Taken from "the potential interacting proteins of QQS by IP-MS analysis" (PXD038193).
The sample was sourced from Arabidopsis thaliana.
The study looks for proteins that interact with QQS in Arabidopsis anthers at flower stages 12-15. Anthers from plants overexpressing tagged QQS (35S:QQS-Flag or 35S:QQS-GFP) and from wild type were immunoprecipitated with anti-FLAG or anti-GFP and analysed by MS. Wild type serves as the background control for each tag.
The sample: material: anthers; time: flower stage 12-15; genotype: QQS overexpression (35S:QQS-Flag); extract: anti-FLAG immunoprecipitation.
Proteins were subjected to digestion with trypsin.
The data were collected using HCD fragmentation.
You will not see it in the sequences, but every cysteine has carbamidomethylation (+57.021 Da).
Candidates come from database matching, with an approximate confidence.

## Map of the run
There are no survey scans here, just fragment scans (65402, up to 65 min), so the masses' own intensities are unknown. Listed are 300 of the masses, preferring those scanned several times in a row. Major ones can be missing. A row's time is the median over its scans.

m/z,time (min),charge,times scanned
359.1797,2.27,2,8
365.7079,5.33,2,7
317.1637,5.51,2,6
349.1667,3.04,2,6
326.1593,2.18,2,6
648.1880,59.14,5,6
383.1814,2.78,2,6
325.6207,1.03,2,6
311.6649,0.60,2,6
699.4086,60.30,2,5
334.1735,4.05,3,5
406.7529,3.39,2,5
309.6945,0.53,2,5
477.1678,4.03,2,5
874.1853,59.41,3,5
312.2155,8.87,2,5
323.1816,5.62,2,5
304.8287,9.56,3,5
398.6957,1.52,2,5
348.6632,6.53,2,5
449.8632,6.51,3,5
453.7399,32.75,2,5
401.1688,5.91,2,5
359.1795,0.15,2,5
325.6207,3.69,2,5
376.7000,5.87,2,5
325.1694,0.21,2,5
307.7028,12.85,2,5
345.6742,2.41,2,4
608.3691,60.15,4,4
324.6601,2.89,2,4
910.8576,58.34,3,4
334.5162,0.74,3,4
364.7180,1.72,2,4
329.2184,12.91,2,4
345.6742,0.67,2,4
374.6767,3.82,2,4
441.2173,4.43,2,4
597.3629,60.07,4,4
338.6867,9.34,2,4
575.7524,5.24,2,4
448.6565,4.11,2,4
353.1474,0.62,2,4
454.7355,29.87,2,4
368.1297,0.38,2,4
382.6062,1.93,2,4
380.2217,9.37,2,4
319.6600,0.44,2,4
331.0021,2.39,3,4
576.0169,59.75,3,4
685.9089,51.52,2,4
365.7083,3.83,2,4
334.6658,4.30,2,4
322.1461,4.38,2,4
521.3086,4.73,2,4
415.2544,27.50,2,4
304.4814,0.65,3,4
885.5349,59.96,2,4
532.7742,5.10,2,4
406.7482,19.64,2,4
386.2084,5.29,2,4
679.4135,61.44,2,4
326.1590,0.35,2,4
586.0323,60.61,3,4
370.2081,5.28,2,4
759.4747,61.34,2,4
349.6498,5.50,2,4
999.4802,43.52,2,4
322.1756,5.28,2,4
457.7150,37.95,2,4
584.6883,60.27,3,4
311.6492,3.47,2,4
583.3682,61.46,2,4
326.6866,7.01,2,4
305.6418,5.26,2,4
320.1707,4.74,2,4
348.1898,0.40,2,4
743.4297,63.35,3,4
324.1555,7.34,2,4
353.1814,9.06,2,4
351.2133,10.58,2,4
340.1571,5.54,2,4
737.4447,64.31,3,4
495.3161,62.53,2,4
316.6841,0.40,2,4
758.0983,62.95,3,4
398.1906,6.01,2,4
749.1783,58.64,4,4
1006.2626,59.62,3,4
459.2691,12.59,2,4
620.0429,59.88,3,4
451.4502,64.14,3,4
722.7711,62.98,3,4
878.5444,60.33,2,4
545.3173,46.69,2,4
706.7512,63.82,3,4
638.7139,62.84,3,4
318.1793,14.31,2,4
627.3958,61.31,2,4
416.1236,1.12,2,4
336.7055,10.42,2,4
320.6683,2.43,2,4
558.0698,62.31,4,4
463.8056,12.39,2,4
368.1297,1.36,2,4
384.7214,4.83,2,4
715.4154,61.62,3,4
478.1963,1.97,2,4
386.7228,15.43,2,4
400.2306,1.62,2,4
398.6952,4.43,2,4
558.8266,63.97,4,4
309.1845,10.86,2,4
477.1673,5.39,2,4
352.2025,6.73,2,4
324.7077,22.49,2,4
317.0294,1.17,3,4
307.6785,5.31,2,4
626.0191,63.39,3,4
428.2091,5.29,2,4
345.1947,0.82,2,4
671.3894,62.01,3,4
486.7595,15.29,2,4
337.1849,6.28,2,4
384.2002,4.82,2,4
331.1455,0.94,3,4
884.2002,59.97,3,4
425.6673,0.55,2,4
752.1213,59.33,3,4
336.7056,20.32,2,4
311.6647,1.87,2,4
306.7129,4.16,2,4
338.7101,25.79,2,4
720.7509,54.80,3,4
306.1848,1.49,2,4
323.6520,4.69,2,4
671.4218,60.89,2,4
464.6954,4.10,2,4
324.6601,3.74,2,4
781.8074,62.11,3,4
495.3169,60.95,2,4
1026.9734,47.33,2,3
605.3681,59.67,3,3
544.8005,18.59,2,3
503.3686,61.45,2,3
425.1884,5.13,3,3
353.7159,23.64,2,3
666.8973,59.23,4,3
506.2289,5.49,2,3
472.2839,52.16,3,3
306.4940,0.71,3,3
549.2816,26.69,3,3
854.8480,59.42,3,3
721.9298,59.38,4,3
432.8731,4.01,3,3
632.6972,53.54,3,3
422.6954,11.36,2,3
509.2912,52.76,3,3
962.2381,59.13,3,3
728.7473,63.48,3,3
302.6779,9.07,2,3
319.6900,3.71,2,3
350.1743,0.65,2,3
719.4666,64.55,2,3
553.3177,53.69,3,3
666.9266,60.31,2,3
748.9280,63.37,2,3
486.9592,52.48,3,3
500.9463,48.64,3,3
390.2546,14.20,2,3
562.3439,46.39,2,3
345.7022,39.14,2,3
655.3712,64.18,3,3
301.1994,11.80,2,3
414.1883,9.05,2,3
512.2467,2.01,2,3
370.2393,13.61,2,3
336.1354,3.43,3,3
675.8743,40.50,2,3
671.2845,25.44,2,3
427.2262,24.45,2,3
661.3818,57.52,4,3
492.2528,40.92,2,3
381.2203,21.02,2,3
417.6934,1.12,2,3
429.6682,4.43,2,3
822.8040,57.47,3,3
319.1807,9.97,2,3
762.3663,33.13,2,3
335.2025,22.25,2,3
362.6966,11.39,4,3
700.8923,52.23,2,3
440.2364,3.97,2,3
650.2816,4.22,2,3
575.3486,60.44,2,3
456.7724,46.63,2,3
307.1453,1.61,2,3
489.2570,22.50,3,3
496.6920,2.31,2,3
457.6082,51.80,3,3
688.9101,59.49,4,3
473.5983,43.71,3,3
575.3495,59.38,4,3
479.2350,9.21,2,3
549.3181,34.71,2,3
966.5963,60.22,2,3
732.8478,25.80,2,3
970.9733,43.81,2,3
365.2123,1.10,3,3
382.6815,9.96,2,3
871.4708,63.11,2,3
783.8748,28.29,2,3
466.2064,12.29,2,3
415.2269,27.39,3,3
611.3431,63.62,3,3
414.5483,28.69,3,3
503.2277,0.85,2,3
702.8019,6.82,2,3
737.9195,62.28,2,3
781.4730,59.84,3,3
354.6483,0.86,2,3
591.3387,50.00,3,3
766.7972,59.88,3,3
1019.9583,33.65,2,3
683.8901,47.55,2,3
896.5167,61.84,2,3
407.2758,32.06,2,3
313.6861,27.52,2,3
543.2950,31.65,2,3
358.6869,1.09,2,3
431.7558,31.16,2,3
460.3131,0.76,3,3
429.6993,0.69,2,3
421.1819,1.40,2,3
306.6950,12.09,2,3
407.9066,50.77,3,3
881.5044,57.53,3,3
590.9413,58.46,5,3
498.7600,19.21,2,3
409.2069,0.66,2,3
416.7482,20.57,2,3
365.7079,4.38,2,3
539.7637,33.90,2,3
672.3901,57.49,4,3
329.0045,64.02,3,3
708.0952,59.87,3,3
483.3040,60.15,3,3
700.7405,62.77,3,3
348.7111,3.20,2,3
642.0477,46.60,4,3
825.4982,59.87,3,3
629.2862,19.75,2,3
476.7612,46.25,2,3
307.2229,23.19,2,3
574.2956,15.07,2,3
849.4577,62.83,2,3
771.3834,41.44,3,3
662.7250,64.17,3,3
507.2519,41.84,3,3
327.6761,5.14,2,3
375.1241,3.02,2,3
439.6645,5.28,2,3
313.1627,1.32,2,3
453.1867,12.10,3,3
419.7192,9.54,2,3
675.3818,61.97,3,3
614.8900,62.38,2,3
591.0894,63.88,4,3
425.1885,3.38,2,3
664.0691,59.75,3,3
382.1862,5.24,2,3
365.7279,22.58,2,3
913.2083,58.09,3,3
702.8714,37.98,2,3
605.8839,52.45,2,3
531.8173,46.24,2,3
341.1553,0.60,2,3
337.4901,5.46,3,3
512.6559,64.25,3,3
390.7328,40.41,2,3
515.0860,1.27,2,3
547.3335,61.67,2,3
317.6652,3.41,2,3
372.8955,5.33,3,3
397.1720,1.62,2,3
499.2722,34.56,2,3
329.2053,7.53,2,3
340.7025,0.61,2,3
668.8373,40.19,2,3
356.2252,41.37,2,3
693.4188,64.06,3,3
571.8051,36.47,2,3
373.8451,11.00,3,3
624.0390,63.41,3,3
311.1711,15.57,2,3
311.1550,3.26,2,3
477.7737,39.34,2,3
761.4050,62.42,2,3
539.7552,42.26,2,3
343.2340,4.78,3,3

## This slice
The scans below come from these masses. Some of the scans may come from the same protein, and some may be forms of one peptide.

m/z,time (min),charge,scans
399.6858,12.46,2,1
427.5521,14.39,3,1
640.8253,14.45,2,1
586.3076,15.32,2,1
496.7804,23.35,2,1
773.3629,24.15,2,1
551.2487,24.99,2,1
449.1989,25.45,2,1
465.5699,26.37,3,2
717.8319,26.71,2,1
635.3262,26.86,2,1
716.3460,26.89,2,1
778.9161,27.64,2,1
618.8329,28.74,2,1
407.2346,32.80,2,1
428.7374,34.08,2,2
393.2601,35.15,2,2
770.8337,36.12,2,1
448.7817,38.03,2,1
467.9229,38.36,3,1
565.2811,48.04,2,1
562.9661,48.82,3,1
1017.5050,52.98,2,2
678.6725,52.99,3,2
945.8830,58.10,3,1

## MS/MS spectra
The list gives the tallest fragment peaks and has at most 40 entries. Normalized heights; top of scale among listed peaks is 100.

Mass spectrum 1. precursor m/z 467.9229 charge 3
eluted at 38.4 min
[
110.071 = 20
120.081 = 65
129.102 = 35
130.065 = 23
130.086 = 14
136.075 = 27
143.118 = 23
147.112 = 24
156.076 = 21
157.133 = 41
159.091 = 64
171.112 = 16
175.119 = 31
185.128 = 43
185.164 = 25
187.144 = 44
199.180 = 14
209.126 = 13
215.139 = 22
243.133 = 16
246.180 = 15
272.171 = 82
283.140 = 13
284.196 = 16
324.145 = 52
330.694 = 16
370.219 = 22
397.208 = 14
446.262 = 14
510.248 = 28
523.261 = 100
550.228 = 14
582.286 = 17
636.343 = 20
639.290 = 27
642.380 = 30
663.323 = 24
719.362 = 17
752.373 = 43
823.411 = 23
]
Candidates:
1. WHPEIPPVAEVK [secure, 99%]
From: hypothetical protein (AT9943_LOCUS17769, A0A7G2FAQ8)
Peak identities:
| m/z | ion |
|---|---|
| 147.11 | y1 |
| 246.18 | y2 |
| 446.26 | y4 |
| 642.38 | y6 |
| 370.22 | y7^2 |
| 324.15 | b2 |
| 663.32 | b5 |
| 129.10 | y1-H2O |
| 130.09 | y1-NH3 |
| 397.21 | internal-PVAE |
| 110.07 | imm H |
| 159.09 | imm W |

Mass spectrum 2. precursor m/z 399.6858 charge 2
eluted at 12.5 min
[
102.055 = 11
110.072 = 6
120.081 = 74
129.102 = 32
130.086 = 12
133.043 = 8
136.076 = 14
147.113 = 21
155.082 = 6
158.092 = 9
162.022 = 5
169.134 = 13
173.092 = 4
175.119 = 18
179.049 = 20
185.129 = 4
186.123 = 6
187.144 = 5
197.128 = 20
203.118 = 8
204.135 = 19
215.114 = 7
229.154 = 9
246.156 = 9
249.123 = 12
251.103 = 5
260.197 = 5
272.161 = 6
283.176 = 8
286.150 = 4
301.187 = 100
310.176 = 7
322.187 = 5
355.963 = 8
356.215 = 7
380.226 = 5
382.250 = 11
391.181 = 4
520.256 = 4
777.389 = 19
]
Candidates:
1. FMMANGK [probable, 90%]
From: Guanosine nucleotide diphosphate dissociation inhibitor 1 (GDI1, Q96254)
Peak identities:
| m/z | ion |
|---|---|
| 147.11 | y1 |
| 204.14 | y2 |
| 520.26 | y5 |
| 129.10 | y1-H2O |
| 130.09 | y1-NH3 |
| 186.12 | y2-H2O |
| 120.08 | imm F |

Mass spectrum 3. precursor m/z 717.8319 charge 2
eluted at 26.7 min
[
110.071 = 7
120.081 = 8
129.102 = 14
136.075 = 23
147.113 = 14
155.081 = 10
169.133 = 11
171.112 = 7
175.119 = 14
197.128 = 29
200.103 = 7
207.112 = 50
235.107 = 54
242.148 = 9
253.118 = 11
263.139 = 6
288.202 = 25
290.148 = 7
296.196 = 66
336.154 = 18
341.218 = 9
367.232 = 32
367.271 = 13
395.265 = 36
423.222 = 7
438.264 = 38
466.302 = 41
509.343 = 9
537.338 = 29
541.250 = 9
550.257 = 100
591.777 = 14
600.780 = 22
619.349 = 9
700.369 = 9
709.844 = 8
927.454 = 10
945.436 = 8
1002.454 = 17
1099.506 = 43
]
Candidates:
1. SFTPGSCSLTSYK [probable, 90%]
From: Pre-mRNA-processing-splicing factor 8A (PRP8A, Q9SSD2) (or a close relative)
Peak identities:
| m/z | ion |
|---|---|
| 147.11 | y1 |
| 945.44 | y8 |
| 1002.45 | y9 |
| 1099.51 | y10 |
| 550.26 | y10^2 |
| 600.78 | y11^2 |
| 235.11 | b2 |
| 336.15 | b3 |
| 129.10 | y1-H2O |
| 541.25 | y10-H2O^2 |
| 591.78 | y11-H2O^2 |
| 207.11 | a2 |
| 155.08 | internal-PG |
| 120.08 | imm F |
| 136.08 | imm Y |

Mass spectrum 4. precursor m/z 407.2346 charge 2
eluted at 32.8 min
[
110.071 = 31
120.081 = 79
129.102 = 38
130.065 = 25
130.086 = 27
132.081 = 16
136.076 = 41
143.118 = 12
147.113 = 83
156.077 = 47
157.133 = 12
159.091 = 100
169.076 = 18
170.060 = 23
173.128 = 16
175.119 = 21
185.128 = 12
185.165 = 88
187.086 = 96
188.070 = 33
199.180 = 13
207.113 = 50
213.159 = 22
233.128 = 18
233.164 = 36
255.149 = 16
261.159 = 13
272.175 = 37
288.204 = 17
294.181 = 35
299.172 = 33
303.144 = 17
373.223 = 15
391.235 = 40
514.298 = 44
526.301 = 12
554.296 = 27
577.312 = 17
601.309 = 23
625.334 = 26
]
Candidates: none found

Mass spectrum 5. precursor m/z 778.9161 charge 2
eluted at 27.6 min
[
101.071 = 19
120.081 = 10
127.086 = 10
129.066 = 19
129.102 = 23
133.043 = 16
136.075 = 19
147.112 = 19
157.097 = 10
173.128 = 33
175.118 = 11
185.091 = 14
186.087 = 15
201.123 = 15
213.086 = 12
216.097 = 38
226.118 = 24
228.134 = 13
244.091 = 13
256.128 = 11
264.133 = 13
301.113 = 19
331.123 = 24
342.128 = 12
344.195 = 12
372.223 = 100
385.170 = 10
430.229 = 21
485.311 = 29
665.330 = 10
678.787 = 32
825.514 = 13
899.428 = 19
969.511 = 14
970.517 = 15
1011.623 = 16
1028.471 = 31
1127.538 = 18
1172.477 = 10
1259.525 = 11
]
Candidates:
1. TNDSQSVQVILPQK [secure, 99%]
From: Guanosine nucleotide diphosphate dissociation inhibitor 1 (GDI1, Q96254)
Peak identities:
| m/z | ion |
|---|---|
| 147.11 | y1 |
| 372.22 | y3 |
| 485.31 | y4 |
| 825.51 | y7 |
| 1011.62 | y9 |
| 216.10 | b2 |
| 331.12 | b3 |
| 129.10 | y1-H2O |
| 101.07 | imm Q |

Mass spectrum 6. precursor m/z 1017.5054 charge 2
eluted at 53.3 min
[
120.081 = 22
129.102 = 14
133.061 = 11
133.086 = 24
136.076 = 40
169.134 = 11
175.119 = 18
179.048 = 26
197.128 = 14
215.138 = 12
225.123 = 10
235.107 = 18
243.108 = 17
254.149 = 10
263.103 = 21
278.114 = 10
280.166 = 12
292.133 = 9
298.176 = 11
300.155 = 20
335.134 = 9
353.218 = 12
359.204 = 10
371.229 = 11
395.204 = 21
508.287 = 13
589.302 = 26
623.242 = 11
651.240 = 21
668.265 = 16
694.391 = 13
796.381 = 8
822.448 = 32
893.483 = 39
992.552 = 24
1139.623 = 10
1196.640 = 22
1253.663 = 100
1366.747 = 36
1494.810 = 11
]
Candidates:
1. DFYNGAIGGFVAGASVLGYR [secure, 99%]
From: Outer envelope pore protein 16-3, chloroplastic/mitochondrial (OEP163, O48528)
Peak identities:
| m/z | ion |
|---|---|
| 175.12 | y1 |
| 395.20 | y3 |
| 508.29 | y4 |
| 694.39 | y6 |
| 822.45 | y8 |
| 893.48 | y9 |
| 992.55 | y10 |
| 1139.62 | y11 |
| 1196.64 | y12 |
| 1253.66 | y13 |
| 1366.75 | y14 |
| 1494.81 | y16 |
| 263.10 | b2 |
| 668.27 | b6 |
| 651.24 | b6-NH3 |
| 235.11 | a2 |
| 243.11 | internal-NGA |
| 278.11 | internal-YN |
| 335.13 | internal-YNG |
| 371.23 | internal-ASVL |
| 120.08 | imm F |
| 136.08 | imm Y |

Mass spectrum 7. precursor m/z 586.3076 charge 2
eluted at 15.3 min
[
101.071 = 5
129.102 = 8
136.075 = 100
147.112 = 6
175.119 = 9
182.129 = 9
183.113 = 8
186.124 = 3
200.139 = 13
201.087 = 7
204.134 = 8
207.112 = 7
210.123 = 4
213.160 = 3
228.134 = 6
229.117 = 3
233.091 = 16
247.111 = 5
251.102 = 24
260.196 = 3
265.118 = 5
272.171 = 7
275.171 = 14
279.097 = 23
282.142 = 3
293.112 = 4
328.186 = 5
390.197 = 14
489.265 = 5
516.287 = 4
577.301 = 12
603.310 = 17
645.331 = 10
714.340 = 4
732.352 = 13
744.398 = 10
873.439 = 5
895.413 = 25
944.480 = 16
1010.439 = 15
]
Candidates:
1. QVAEVENNLR [secure, 99%]
From: Prefoldin subunit 1 (PFD1, Q94AF7)
Peak identities:
| m/z | ion |
|---|---|
| 175.12 | y1 |
| 516.29 | y4 |
| 645.33 | y5 |
| 744.40 | y6 |
| 873.44 | y7 |
| 944.48 | y8 |
| 228.13 | b2 |
| 210.12 | b2-H2O |
| 282.14 | b3-NH3 |
| 101.07 | a1 |
| 200.14 | a2 |
| 577.30 | precursor-H2O^2 |

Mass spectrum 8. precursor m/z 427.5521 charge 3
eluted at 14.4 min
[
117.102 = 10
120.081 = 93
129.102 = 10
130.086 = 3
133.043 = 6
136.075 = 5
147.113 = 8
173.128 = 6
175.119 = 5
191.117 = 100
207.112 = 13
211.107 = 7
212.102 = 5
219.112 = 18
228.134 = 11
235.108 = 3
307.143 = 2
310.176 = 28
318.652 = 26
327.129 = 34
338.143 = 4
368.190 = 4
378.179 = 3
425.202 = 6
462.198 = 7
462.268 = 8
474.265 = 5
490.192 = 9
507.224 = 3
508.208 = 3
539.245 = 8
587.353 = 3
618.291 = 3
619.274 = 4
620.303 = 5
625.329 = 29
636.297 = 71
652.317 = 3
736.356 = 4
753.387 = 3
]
Candidates:
1. EHAPVCLGAAGAK [probable, 90%]
From: 3-isopropylmalate dehydratase small subunit 1 (SSU1, Q9ZW85) (or a close relative)
Peak identities:
| m/z | ion |
|---|---|
| 147.11 | y1 |
| 474.27 | y6 |
| 587.35 | y7 |
| 338.14 | b3 |
| 129.10 | y1-H2O |
| 130.09 | y1-NH3 |
| 133.04 | imm C(cam) |

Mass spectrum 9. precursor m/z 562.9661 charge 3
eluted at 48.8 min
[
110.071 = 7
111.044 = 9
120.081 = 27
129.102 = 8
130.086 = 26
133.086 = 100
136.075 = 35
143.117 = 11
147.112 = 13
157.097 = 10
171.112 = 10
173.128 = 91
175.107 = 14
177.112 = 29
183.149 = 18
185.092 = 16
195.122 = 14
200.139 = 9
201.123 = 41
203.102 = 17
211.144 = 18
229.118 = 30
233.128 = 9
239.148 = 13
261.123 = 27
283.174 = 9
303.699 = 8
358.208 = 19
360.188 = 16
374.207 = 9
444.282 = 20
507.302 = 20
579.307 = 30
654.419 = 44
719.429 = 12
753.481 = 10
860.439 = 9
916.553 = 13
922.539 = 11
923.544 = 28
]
Candidates:
1. TTVEVPTVAFHFPGGK [probable, 90%]
From: Eukaryotic aspartyl protease family protein (At1g25510, Q9C6M0)
Peak identities:
| m/z | ion |
|---|---|
| 147.11 | y1 |
| 358.21 | y4 |
| 860.44 | y8 |
| 579.31 | y11^2 |
| 203.10 | b2 |
| 129.10 | y1-H2O |
| 130.09 | y1-NH3 |
| 185.09 | b2-H2O |
| 175.11 | a2 |
| 110.07 | imm H |
| 120.08 | imm F |
Probable second peptide in the scan: LPYVPLPLSK [z=2] - b2 211.14, b3 374.21, y4 444.28, y6 654.42, y7 753.48, y8 916.55

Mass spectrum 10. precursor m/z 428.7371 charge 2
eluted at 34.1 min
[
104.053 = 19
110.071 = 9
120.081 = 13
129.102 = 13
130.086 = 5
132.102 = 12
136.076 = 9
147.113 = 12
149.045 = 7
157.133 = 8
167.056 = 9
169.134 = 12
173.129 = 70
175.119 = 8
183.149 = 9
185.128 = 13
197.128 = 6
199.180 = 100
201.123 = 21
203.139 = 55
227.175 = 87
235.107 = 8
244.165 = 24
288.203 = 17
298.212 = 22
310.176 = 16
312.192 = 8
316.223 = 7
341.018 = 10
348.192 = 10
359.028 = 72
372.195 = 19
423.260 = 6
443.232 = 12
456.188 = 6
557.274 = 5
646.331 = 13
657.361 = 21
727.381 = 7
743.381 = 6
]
Candidates:
1. LPGWDLR [probable, 90%]
From: Phosphatidylinositol 4-kinase beta 1 (PI4KB1, Q9FMJ0) (or a close relative)
Peak identities:
| m/z | ion |
|---|---|
| 175.12 | y1 |
| 288.20 | y2 |
| 646.33 | y5 |
| 743.38 | y6 |
| 372.20 | y6^2 |
| 183.15 | a2 |

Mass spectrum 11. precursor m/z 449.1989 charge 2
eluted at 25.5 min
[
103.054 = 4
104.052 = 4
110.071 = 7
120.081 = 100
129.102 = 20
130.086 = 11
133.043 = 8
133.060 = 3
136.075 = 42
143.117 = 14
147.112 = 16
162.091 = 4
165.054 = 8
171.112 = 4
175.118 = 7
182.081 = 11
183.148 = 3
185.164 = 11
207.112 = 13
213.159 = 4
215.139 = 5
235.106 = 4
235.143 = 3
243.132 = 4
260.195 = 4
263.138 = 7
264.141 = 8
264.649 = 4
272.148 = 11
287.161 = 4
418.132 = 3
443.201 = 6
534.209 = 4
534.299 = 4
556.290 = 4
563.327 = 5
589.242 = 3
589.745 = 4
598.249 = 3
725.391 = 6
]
Candidates:
1. TFHGLCY [uncertain, 45%]
From: 3-isopropylmalate dehydratase small subunit 1 (SSU1, Q9ZW85) (or a close relative), if the peptide is right
Peak identities:
| m/z | ion |
|---|---|
| 182.08 | y1 |
| 443.20 | b4 |
| 556.29 | b5 |
| 143.12 | internal-GL-CO |
| 171.11 | internal-GL |
| 110.07 | imm H |
| 120.08 | imm F |
| 133.04 | imm C(cam) |
| 136.08 | imm Y |

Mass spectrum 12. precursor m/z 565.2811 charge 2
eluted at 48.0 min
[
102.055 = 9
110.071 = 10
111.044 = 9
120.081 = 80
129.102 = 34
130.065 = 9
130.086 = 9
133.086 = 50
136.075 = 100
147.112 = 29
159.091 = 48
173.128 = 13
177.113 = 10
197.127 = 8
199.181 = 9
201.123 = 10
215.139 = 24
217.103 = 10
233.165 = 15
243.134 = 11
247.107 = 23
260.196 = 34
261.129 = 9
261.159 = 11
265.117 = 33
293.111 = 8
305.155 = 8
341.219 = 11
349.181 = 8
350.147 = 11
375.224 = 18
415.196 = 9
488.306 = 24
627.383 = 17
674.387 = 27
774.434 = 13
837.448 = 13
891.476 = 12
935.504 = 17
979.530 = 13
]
Candidates:
1. EYYWLDLK [secure, 99%]
From: Alkaline/neutral invertase E, chloroplastic (INVE, Q9FK88)
Peak identities:
| m/z | ion |
|---|---|
| 147.11 | y1 |
| 260.20 | y2 |
| 375.22 | y3 |
| 488.31 | y4 |
| 674.39 | y5 |
| 837.45 | y6 |
| 293.11 | b2 |
| 129.10 | y1-H2O |
| 130.09 | y1-NH3 |
| 102.06 | a1 |
| 265.12 | a2 |
| 350.15 | internal-YW |
| 415.20 | internal-WLD |
| 136.08 | imm Y |
| 159.09 | imm W |

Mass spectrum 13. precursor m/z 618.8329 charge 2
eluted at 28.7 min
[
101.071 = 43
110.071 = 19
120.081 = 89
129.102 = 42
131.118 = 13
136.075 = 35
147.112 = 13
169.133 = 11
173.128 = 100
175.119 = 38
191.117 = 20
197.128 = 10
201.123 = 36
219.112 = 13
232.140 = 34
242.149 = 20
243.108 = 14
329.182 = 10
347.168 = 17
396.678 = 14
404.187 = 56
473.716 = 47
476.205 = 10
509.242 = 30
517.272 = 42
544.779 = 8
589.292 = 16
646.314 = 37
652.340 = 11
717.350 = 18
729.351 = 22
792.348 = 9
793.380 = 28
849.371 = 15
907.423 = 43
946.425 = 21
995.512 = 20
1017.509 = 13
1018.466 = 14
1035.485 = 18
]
Candidates:
1. LQTEIYNSLR [favoured, 65%]
From: Eukaryotic aspartyl protease family protein (At1g25510, Q9C6M0), if the peptide is right
Peak identities:
| m/z | ion |
|---|---|
| 175.12 | y1 |
| 652.34 | y5 |
| 995.51 | y8 |
| 242.15 | b2 |
| 101.07 | imm Q |
| 136.08 | imm Y |

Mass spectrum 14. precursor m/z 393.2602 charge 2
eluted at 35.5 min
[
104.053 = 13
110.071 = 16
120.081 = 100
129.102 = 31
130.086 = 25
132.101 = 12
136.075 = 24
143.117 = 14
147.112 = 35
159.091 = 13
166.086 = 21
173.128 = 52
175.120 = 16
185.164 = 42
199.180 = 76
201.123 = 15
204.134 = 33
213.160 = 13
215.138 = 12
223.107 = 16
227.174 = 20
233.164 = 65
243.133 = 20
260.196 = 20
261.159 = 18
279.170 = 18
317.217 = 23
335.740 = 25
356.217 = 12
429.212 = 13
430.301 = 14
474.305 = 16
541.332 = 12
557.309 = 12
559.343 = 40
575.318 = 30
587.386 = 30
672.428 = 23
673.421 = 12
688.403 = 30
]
Candidates: no confident match

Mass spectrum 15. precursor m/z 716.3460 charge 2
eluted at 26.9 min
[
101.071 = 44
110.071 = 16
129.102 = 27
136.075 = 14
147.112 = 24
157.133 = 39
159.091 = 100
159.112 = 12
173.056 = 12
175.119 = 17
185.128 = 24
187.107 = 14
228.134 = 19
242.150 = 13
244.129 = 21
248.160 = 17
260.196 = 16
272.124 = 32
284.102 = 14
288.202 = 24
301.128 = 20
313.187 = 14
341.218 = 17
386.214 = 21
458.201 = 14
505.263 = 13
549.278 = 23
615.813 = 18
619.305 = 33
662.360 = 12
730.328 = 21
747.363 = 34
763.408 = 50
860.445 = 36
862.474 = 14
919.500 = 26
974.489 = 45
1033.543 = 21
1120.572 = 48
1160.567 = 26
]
Candidates:
1. DGVWNLQNEQTK [secure, 99%]
From: Pre-mRNA-processing-splicing factor 8A (PRP8A, Q9SSD2) (or a close relative)
Peak identities:
| m/z | ion |
|---|---|
| 147.11 | y1 |
| 248.16 | y2 |
| 505.26 | y4 |
| 619.31 | y5 |
| 747.36 | y6 |
| 860.45 | y7 |
| 974.49 | y8 |
| 1160.57 | y9 |
| 173.06 | b2 |
| 272.12 | b3 |
| 458.20 | b4 |
| 129.10 | y1-H2O |
| 244.13 | a3 |
| 228.13 | internal-NL |
| 242.15 | internal-LQ |
| 301.13 | internal-WN |
| 101.07 | imm Q |
| 159.09 | imm W |

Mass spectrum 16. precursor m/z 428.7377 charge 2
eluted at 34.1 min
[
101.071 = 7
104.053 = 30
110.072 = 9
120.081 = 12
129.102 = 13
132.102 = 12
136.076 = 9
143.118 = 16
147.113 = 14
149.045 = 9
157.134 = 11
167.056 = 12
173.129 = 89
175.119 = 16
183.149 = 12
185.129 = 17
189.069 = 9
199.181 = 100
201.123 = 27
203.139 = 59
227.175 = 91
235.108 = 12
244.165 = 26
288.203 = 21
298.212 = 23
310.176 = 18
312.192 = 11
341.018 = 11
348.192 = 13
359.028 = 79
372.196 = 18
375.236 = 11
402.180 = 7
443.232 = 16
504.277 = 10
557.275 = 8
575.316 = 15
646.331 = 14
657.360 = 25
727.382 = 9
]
Same precursor as scan 10 and at about the same time. Shared peaks include that scan's y1, y2, y5 and y6^2.
Candidates:
1. LPGWDLR [probable, 90%]
From: Phosphatidylinositol 4-kinase beta 1 (PI4KB1, Q9FMJ0) (or a close relative)
Peak identities:
| m/z | ion |
|---|---|
| 175.12 | y1 |
| 288.20 | y2 |
| 646.33 | y5 |
| 372.20 | y6^2 |
| 183.15 | a2 |

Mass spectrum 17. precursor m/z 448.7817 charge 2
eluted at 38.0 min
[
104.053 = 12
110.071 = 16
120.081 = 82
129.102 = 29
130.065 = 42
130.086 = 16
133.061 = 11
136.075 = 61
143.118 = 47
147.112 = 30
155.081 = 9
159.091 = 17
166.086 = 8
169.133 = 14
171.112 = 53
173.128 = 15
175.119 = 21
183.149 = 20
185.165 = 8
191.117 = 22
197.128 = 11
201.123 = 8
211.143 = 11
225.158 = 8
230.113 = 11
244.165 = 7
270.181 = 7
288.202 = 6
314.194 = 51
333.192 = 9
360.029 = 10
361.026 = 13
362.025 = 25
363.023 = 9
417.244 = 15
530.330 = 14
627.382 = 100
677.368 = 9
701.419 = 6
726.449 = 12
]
Candidates:
1. GIVPLLER [secure, 98%]
From: Pre-mRNA-processing-splicing factor 8A (PRP8A, Q9SSD2) (or a close relative)
Peak identities:
| m/z | ion |
|---|---|
| 175.12 | y1 |
| 417.24 | y3 |
| 530.33 | y4 |
| 627.38 | y5 |
| 314.19 | y5^2 |
| 726.45 | y6 |
| 171.11 | b2 |
| 270.18 | b3 |
| 143.12 | a2 |

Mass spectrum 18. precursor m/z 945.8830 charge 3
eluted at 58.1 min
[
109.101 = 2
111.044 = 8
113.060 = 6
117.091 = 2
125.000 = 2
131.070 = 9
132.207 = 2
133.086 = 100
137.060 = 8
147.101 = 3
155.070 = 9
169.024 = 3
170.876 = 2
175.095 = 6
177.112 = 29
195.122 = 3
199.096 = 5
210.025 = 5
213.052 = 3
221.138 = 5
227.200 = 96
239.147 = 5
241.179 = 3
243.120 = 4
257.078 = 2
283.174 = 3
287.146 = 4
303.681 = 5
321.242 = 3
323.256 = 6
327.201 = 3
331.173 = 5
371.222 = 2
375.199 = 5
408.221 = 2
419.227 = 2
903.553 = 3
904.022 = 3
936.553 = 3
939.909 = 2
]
Candidates: no peptide assigned

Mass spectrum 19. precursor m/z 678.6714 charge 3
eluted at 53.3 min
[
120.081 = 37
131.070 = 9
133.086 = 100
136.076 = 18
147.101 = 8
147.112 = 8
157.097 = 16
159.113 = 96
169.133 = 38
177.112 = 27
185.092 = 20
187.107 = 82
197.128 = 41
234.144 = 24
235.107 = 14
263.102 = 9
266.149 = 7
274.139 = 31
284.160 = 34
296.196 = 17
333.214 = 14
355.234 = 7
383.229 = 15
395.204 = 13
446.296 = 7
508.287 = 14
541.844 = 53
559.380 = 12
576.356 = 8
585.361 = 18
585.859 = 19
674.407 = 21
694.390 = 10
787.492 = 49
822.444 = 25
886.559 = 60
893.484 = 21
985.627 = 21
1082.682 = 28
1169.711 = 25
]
The same neutral mass as scan 6, in a different charge state and at about the same time. Shared peaks include scan 6's b2, y3, y4, y6, y8 and y9.
Candidates:
1. DFYNGAIGGFVAGASVLGYR [probable, 90%]
From: Outer envelope pore protein 16-3, chloroplastic/mitochondrial (OEP163, O48528)
Peak identities:
| m/z | ion |
|---|---|
| 395.20 | y3 |
| 508.29 | y4 |
| 694.39 | y6 |
| 822.44 | y8 |
| 893.48 | y9 |
| 263.10 | b2 |
| 235.11 | a2 |
| 120.08 | imm F |
| 136.08 | imm Y |

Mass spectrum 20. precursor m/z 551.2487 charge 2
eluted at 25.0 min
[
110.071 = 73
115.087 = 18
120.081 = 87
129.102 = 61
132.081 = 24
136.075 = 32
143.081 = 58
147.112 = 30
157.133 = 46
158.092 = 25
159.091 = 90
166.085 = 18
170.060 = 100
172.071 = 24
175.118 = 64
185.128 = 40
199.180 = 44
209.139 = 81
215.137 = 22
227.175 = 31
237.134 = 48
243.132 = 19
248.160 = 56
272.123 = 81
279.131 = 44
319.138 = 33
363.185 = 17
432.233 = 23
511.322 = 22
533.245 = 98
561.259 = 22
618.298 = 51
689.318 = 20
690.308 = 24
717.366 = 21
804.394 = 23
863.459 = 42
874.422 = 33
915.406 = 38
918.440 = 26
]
Candidates:
1. WPEYYDTK [secure, 99%]
From: Alkaline/neutral invertase E, chloroplastic (INVE, Q9FK88) (or a close relative)
Peak identities:
| m/z | ion |
|---|---|
| 147.11 | y1 |
| 248.16 | y2 |
| 363.19 | y3 |
| 689.32 | y5 |
| 915.41 | y7 |
| 129.10 | y1-H2O |
| 136.08 | imm Y |
| 159.09 | imm W |
Probable second peptide in the scan: LANSVADAWR [z=2] - y1 175.12, b2 185.13, y3 432.23, y5 618.30, y6 717.37, y7 804.39, y8 918.44

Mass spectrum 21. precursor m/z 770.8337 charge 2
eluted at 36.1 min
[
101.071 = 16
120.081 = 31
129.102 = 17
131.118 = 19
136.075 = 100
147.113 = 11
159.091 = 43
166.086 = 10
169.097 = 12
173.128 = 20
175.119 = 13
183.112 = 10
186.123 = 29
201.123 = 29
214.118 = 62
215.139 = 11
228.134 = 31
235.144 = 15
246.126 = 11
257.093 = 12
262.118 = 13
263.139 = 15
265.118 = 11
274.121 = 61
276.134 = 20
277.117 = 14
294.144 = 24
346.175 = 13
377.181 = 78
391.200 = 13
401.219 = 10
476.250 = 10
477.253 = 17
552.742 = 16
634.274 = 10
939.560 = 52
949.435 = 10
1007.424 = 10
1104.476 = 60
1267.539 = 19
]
Candidates:
1. ICYPAMEGEEWR [probable, 90%]
From: Alkaline/neutral invertase E, chloroplastic (INVE, Q9FK88)
Peak identities:
| m/z | ion |
|---|---|
| 175.12 | y1 |
| 1007.42 | y8 |
| 1104.48 | y9 |
| 552.74 | y9^2 |
| 1267.54 | y10 |
| 634.27 | y10^2 |
| 274.12 | b2 |
| 246.13 | a2 |
| 136.08 | imm Y |
| 159.09 | imm W |

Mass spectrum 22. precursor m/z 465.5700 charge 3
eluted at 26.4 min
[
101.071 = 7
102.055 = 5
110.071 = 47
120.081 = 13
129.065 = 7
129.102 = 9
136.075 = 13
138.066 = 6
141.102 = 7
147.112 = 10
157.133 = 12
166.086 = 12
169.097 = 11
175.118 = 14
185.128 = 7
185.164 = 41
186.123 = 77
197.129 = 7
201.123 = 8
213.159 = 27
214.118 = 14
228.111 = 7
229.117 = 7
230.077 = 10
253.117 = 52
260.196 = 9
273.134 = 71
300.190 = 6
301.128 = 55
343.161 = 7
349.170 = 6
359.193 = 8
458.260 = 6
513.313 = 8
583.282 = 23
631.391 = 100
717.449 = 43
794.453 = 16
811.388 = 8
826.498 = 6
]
Candidates:
1. GALDGGLDIPHSDK [probable, 90%]
From: Large ribosomal subunit protein uL18z (RPL5A, Q8LBI1) (or a close relative)
Peak identities:
| m/z | ion |
|---|---|
| 147.11 | y1 |
| 349.17 | y3 |
| 583.28 | y5 |
| 811.39 | y7 |
| 129.07 | b2 |
| 129.10 | y1-H2O |
| 166.09 | y3-H2O^2 |
| 101.07 | a2 |
| 110.07 | imm H |

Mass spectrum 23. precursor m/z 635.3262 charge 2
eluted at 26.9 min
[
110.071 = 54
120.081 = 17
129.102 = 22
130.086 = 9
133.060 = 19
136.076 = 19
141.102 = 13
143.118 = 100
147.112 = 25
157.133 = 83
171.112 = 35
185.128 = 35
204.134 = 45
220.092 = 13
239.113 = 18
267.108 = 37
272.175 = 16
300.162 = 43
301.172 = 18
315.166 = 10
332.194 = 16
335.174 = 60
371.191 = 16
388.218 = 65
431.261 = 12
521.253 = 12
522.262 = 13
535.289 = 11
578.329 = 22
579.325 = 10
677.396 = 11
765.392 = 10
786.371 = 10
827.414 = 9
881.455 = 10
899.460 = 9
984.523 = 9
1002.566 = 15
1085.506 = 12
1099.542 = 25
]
Candidates:
1. AVDGSYVFVQGK [secure, 99%]
From: Guanosine nucleotide diphosphate dissociation inhibitor 1 (GDI1, Q96254)
Peak identities:
| m/z | ion |
|---|---|
| 147.11 | y1 |
| 204.13 | y2 |
| 332.19 | y3 |
| 431.26 | y4 |
| 578.33 | y5 |
| 677.40 | y6 |
| 1099.54 | y10 |
| 171.11 | b2 |
| 129.10 | y1-H2O |
| 130.09 | y1-NH3 |
| 315.17 | y3-NH3 |
| 143.12 | a2 |
| 120.08 | imm F |
| 136.08 | imm Y |
Probable second peptide in the scan: HEGSPLLFPGSK [z=2] - b2 267.11, y4 388.22, y5 535.29, b8 881.46, y10 1002.57

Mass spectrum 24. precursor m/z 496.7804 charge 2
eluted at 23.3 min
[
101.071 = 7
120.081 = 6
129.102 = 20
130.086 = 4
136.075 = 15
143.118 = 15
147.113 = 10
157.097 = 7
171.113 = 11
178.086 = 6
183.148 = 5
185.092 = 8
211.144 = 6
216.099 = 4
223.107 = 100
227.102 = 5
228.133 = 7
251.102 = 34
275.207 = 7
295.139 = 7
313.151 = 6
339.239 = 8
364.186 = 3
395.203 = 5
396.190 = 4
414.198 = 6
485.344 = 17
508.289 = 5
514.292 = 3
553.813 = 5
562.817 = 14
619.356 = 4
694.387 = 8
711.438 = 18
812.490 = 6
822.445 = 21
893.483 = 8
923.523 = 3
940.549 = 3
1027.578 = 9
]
Compared with scan 19, the neutral mass is about 1041.45 Da lighter. Shared peaks include that scan's y3, y4, y6, y8 and y9.
Candidates:
1. VAGASVLGYR [secure, 99%]
From: Outer envelope pore protein 16-3, chloroplastic/mitochondrial (OEP163, O48528)
Peak identities:
| m/z | ion |
|---|---|
| 395.20 | y3 |
| 508.29 | y4 |
| 694.39 | y6 |
| 822.45 | y8 |
| 893.48 | y9 |
| 171.11 | b2 |
| 228.13 | b3 |
| 143.12 | a2 |
| 216.10 | internal-GAS |
| 136.08 | imm Y |

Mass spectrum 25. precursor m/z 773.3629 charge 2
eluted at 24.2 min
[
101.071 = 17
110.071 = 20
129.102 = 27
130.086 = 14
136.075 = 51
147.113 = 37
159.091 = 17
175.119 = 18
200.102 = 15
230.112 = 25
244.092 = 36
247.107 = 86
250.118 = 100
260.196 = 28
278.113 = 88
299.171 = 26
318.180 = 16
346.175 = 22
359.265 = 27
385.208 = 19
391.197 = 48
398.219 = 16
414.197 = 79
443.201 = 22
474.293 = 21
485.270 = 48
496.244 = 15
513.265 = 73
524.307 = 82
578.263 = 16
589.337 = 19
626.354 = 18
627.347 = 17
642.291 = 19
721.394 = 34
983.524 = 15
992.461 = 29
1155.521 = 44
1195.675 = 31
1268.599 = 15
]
Candidates:
1. NYIYGGHVSNYMK [secure, 99%]
From: Large ribosomal subunit protein uL18z (RPL5A, Q8LBI1) (or a close relative)
Peak identities:
| m/z | ion |
|---|---|
| 147.11 | y1 |
| 642.29 | y5 |
| 992.46 | y9 |
| 1155.52 | y10 |
| 578.26 | y10^2 |
| 1268.60 | y11 |
| 278.11 | b2 |
| 391.20 | b3 |
| 129.10 | y1-H2O |
| 130.09 | y1-NH3 |
| 250.12 | a2 |
| 110.07 | imm H |
| 136.08 | imm Y |

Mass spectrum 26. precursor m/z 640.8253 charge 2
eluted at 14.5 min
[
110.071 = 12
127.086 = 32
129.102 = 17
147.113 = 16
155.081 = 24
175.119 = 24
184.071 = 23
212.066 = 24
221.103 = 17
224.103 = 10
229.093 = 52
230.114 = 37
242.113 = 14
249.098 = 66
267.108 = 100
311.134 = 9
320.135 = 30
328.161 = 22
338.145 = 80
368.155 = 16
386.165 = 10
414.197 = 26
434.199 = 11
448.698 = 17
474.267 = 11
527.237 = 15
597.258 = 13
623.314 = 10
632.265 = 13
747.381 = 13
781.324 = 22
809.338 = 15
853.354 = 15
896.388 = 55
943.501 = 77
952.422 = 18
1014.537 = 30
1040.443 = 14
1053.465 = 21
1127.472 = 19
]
Same neutral mass as scan 8, at another charge and at about the same time. Shared peaks include scan 8's b3, y1 and y6.
Candidates:
1. EHAPVCLGAAGAK [probable, 90%]
From: 3-isopropylmalate dehydratase small subunit 1 (SSU1, Q9ZW85) (or a close relative)
Peak identities:
| m/z | ion |
|---|---|
| 147.11 | y1 |
| 474.27 | y6 |
| 747.38 | y8 |
| 943.50 | y10 |
| 1014.54 | y11 |
| 267.11 | b2 |
| 338.15 | b3 |
| 129.10 | y1-H2O |
| 249.10 | b2-H2O |
| 320.14 | b3-H2O |
| 110.07 | imm H |

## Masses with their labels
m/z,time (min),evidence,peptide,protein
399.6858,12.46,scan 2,FMMANGK,GDI1
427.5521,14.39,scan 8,EHAPVCLGAAGAK,SSU1 (or a close relative)
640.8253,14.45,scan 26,EHAPVCLGAAGAK,SSU1 (or a close relative)
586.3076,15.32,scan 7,QVAEVENNLR,PFD1
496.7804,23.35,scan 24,VAGASVLGYR,OEP163
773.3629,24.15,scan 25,NYIYGGHVSNYMK,RPL5A (or a close relative)
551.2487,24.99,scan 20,WPEYYDTK,INVE (or a close relative)
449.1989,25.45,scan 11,TFHGLCY (only a guess),"SSU1 (or a close relative), if the peptide is right"
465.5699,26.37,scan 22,GALDGGLDIPHSDK,RPL5A (or a close relative)
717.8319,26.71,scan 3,SFTPGSCSLTSYK,PRP8A (or a close relative)
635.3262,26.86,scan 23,AVDGSYVFVQGK,GDI1
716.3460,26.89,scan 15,DGVWNLQNEQTK,PRP8A (or a close relative)
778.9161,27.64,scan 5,TNDSQSVQVILPQK,GDI1
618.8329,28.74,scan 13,LQTEIYNSLR (uncertain),"Eukaryotic aspartyl protease family protein (Q9C6M0), if the peptide is right"
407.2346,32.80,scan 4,not assigned,-
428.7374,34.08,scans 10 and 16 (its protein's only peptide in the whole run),LPGWDLR,PI4KB1 (or a close relative) (rests on one peptide)
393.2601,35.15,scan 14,not assigned,-
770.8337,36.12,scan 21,ICYPAMEGEEWR,INVE
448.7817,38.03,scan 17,GIVPLLER,PRP8A (or a close relative)
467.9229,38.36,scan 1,WHPEIPPVAEVK,hypothetical protein (A0A7G2FAQ8)
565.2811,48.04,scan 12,EYYWLDLK,INVE
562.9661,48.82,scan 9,TTVEVPTVAFHFPGGK,Eukaryotic aspartyl protease family protein (Q9C6M0)
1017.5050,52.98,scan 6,DFYNGAIGGFVAGASVLGYR,OEP163
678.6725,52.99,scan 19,DFYNGAIGGFVAGASVLGYR,OEP163
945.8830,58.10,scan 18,not assigned,-

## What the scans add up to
- Scans 2, 5 and 23: 3 peptides of Guanosine nucleotide diphosphate dissociation inhibitor 1 (GDI1, Q96254). These scans cover residues 79-85, 103-114 and 312-325 of its 445 residues.
- Scans 3, 15 and 17: 3 peptides of Pre-mRNA-processing-splicing factor 8A (PRP8A, Q9SSD2). These scans cover residues 666-673, 1235-1246 and 2241-2253 of its 2359 residues. Each could also come from a close relative.
- Scans 6, 19 and 24: 2 peptides of Outer envelope pore protein 16-3, chloroplastic/mitochondrial (OEP163, O48528). These scans cover residues 91-110 of its 159 residues.
- Scans 12, 20 and 21: 3 peptides of Alkaline/neutral invertase E, chloroplastic (INVE, Q9FK88). These scans cover residues 368-375, 472-483 and 539-546 of its 617 residues. 1 of the peptides could also come from a close relative.
- Scans 22 and 25: 2 peptides of Large ribosomal subunit protein uL18z (RPL5A, Q8LBI1). These scans cover residues 164-177 and 196-208 of its 301 residues. Each could also come from a close relative.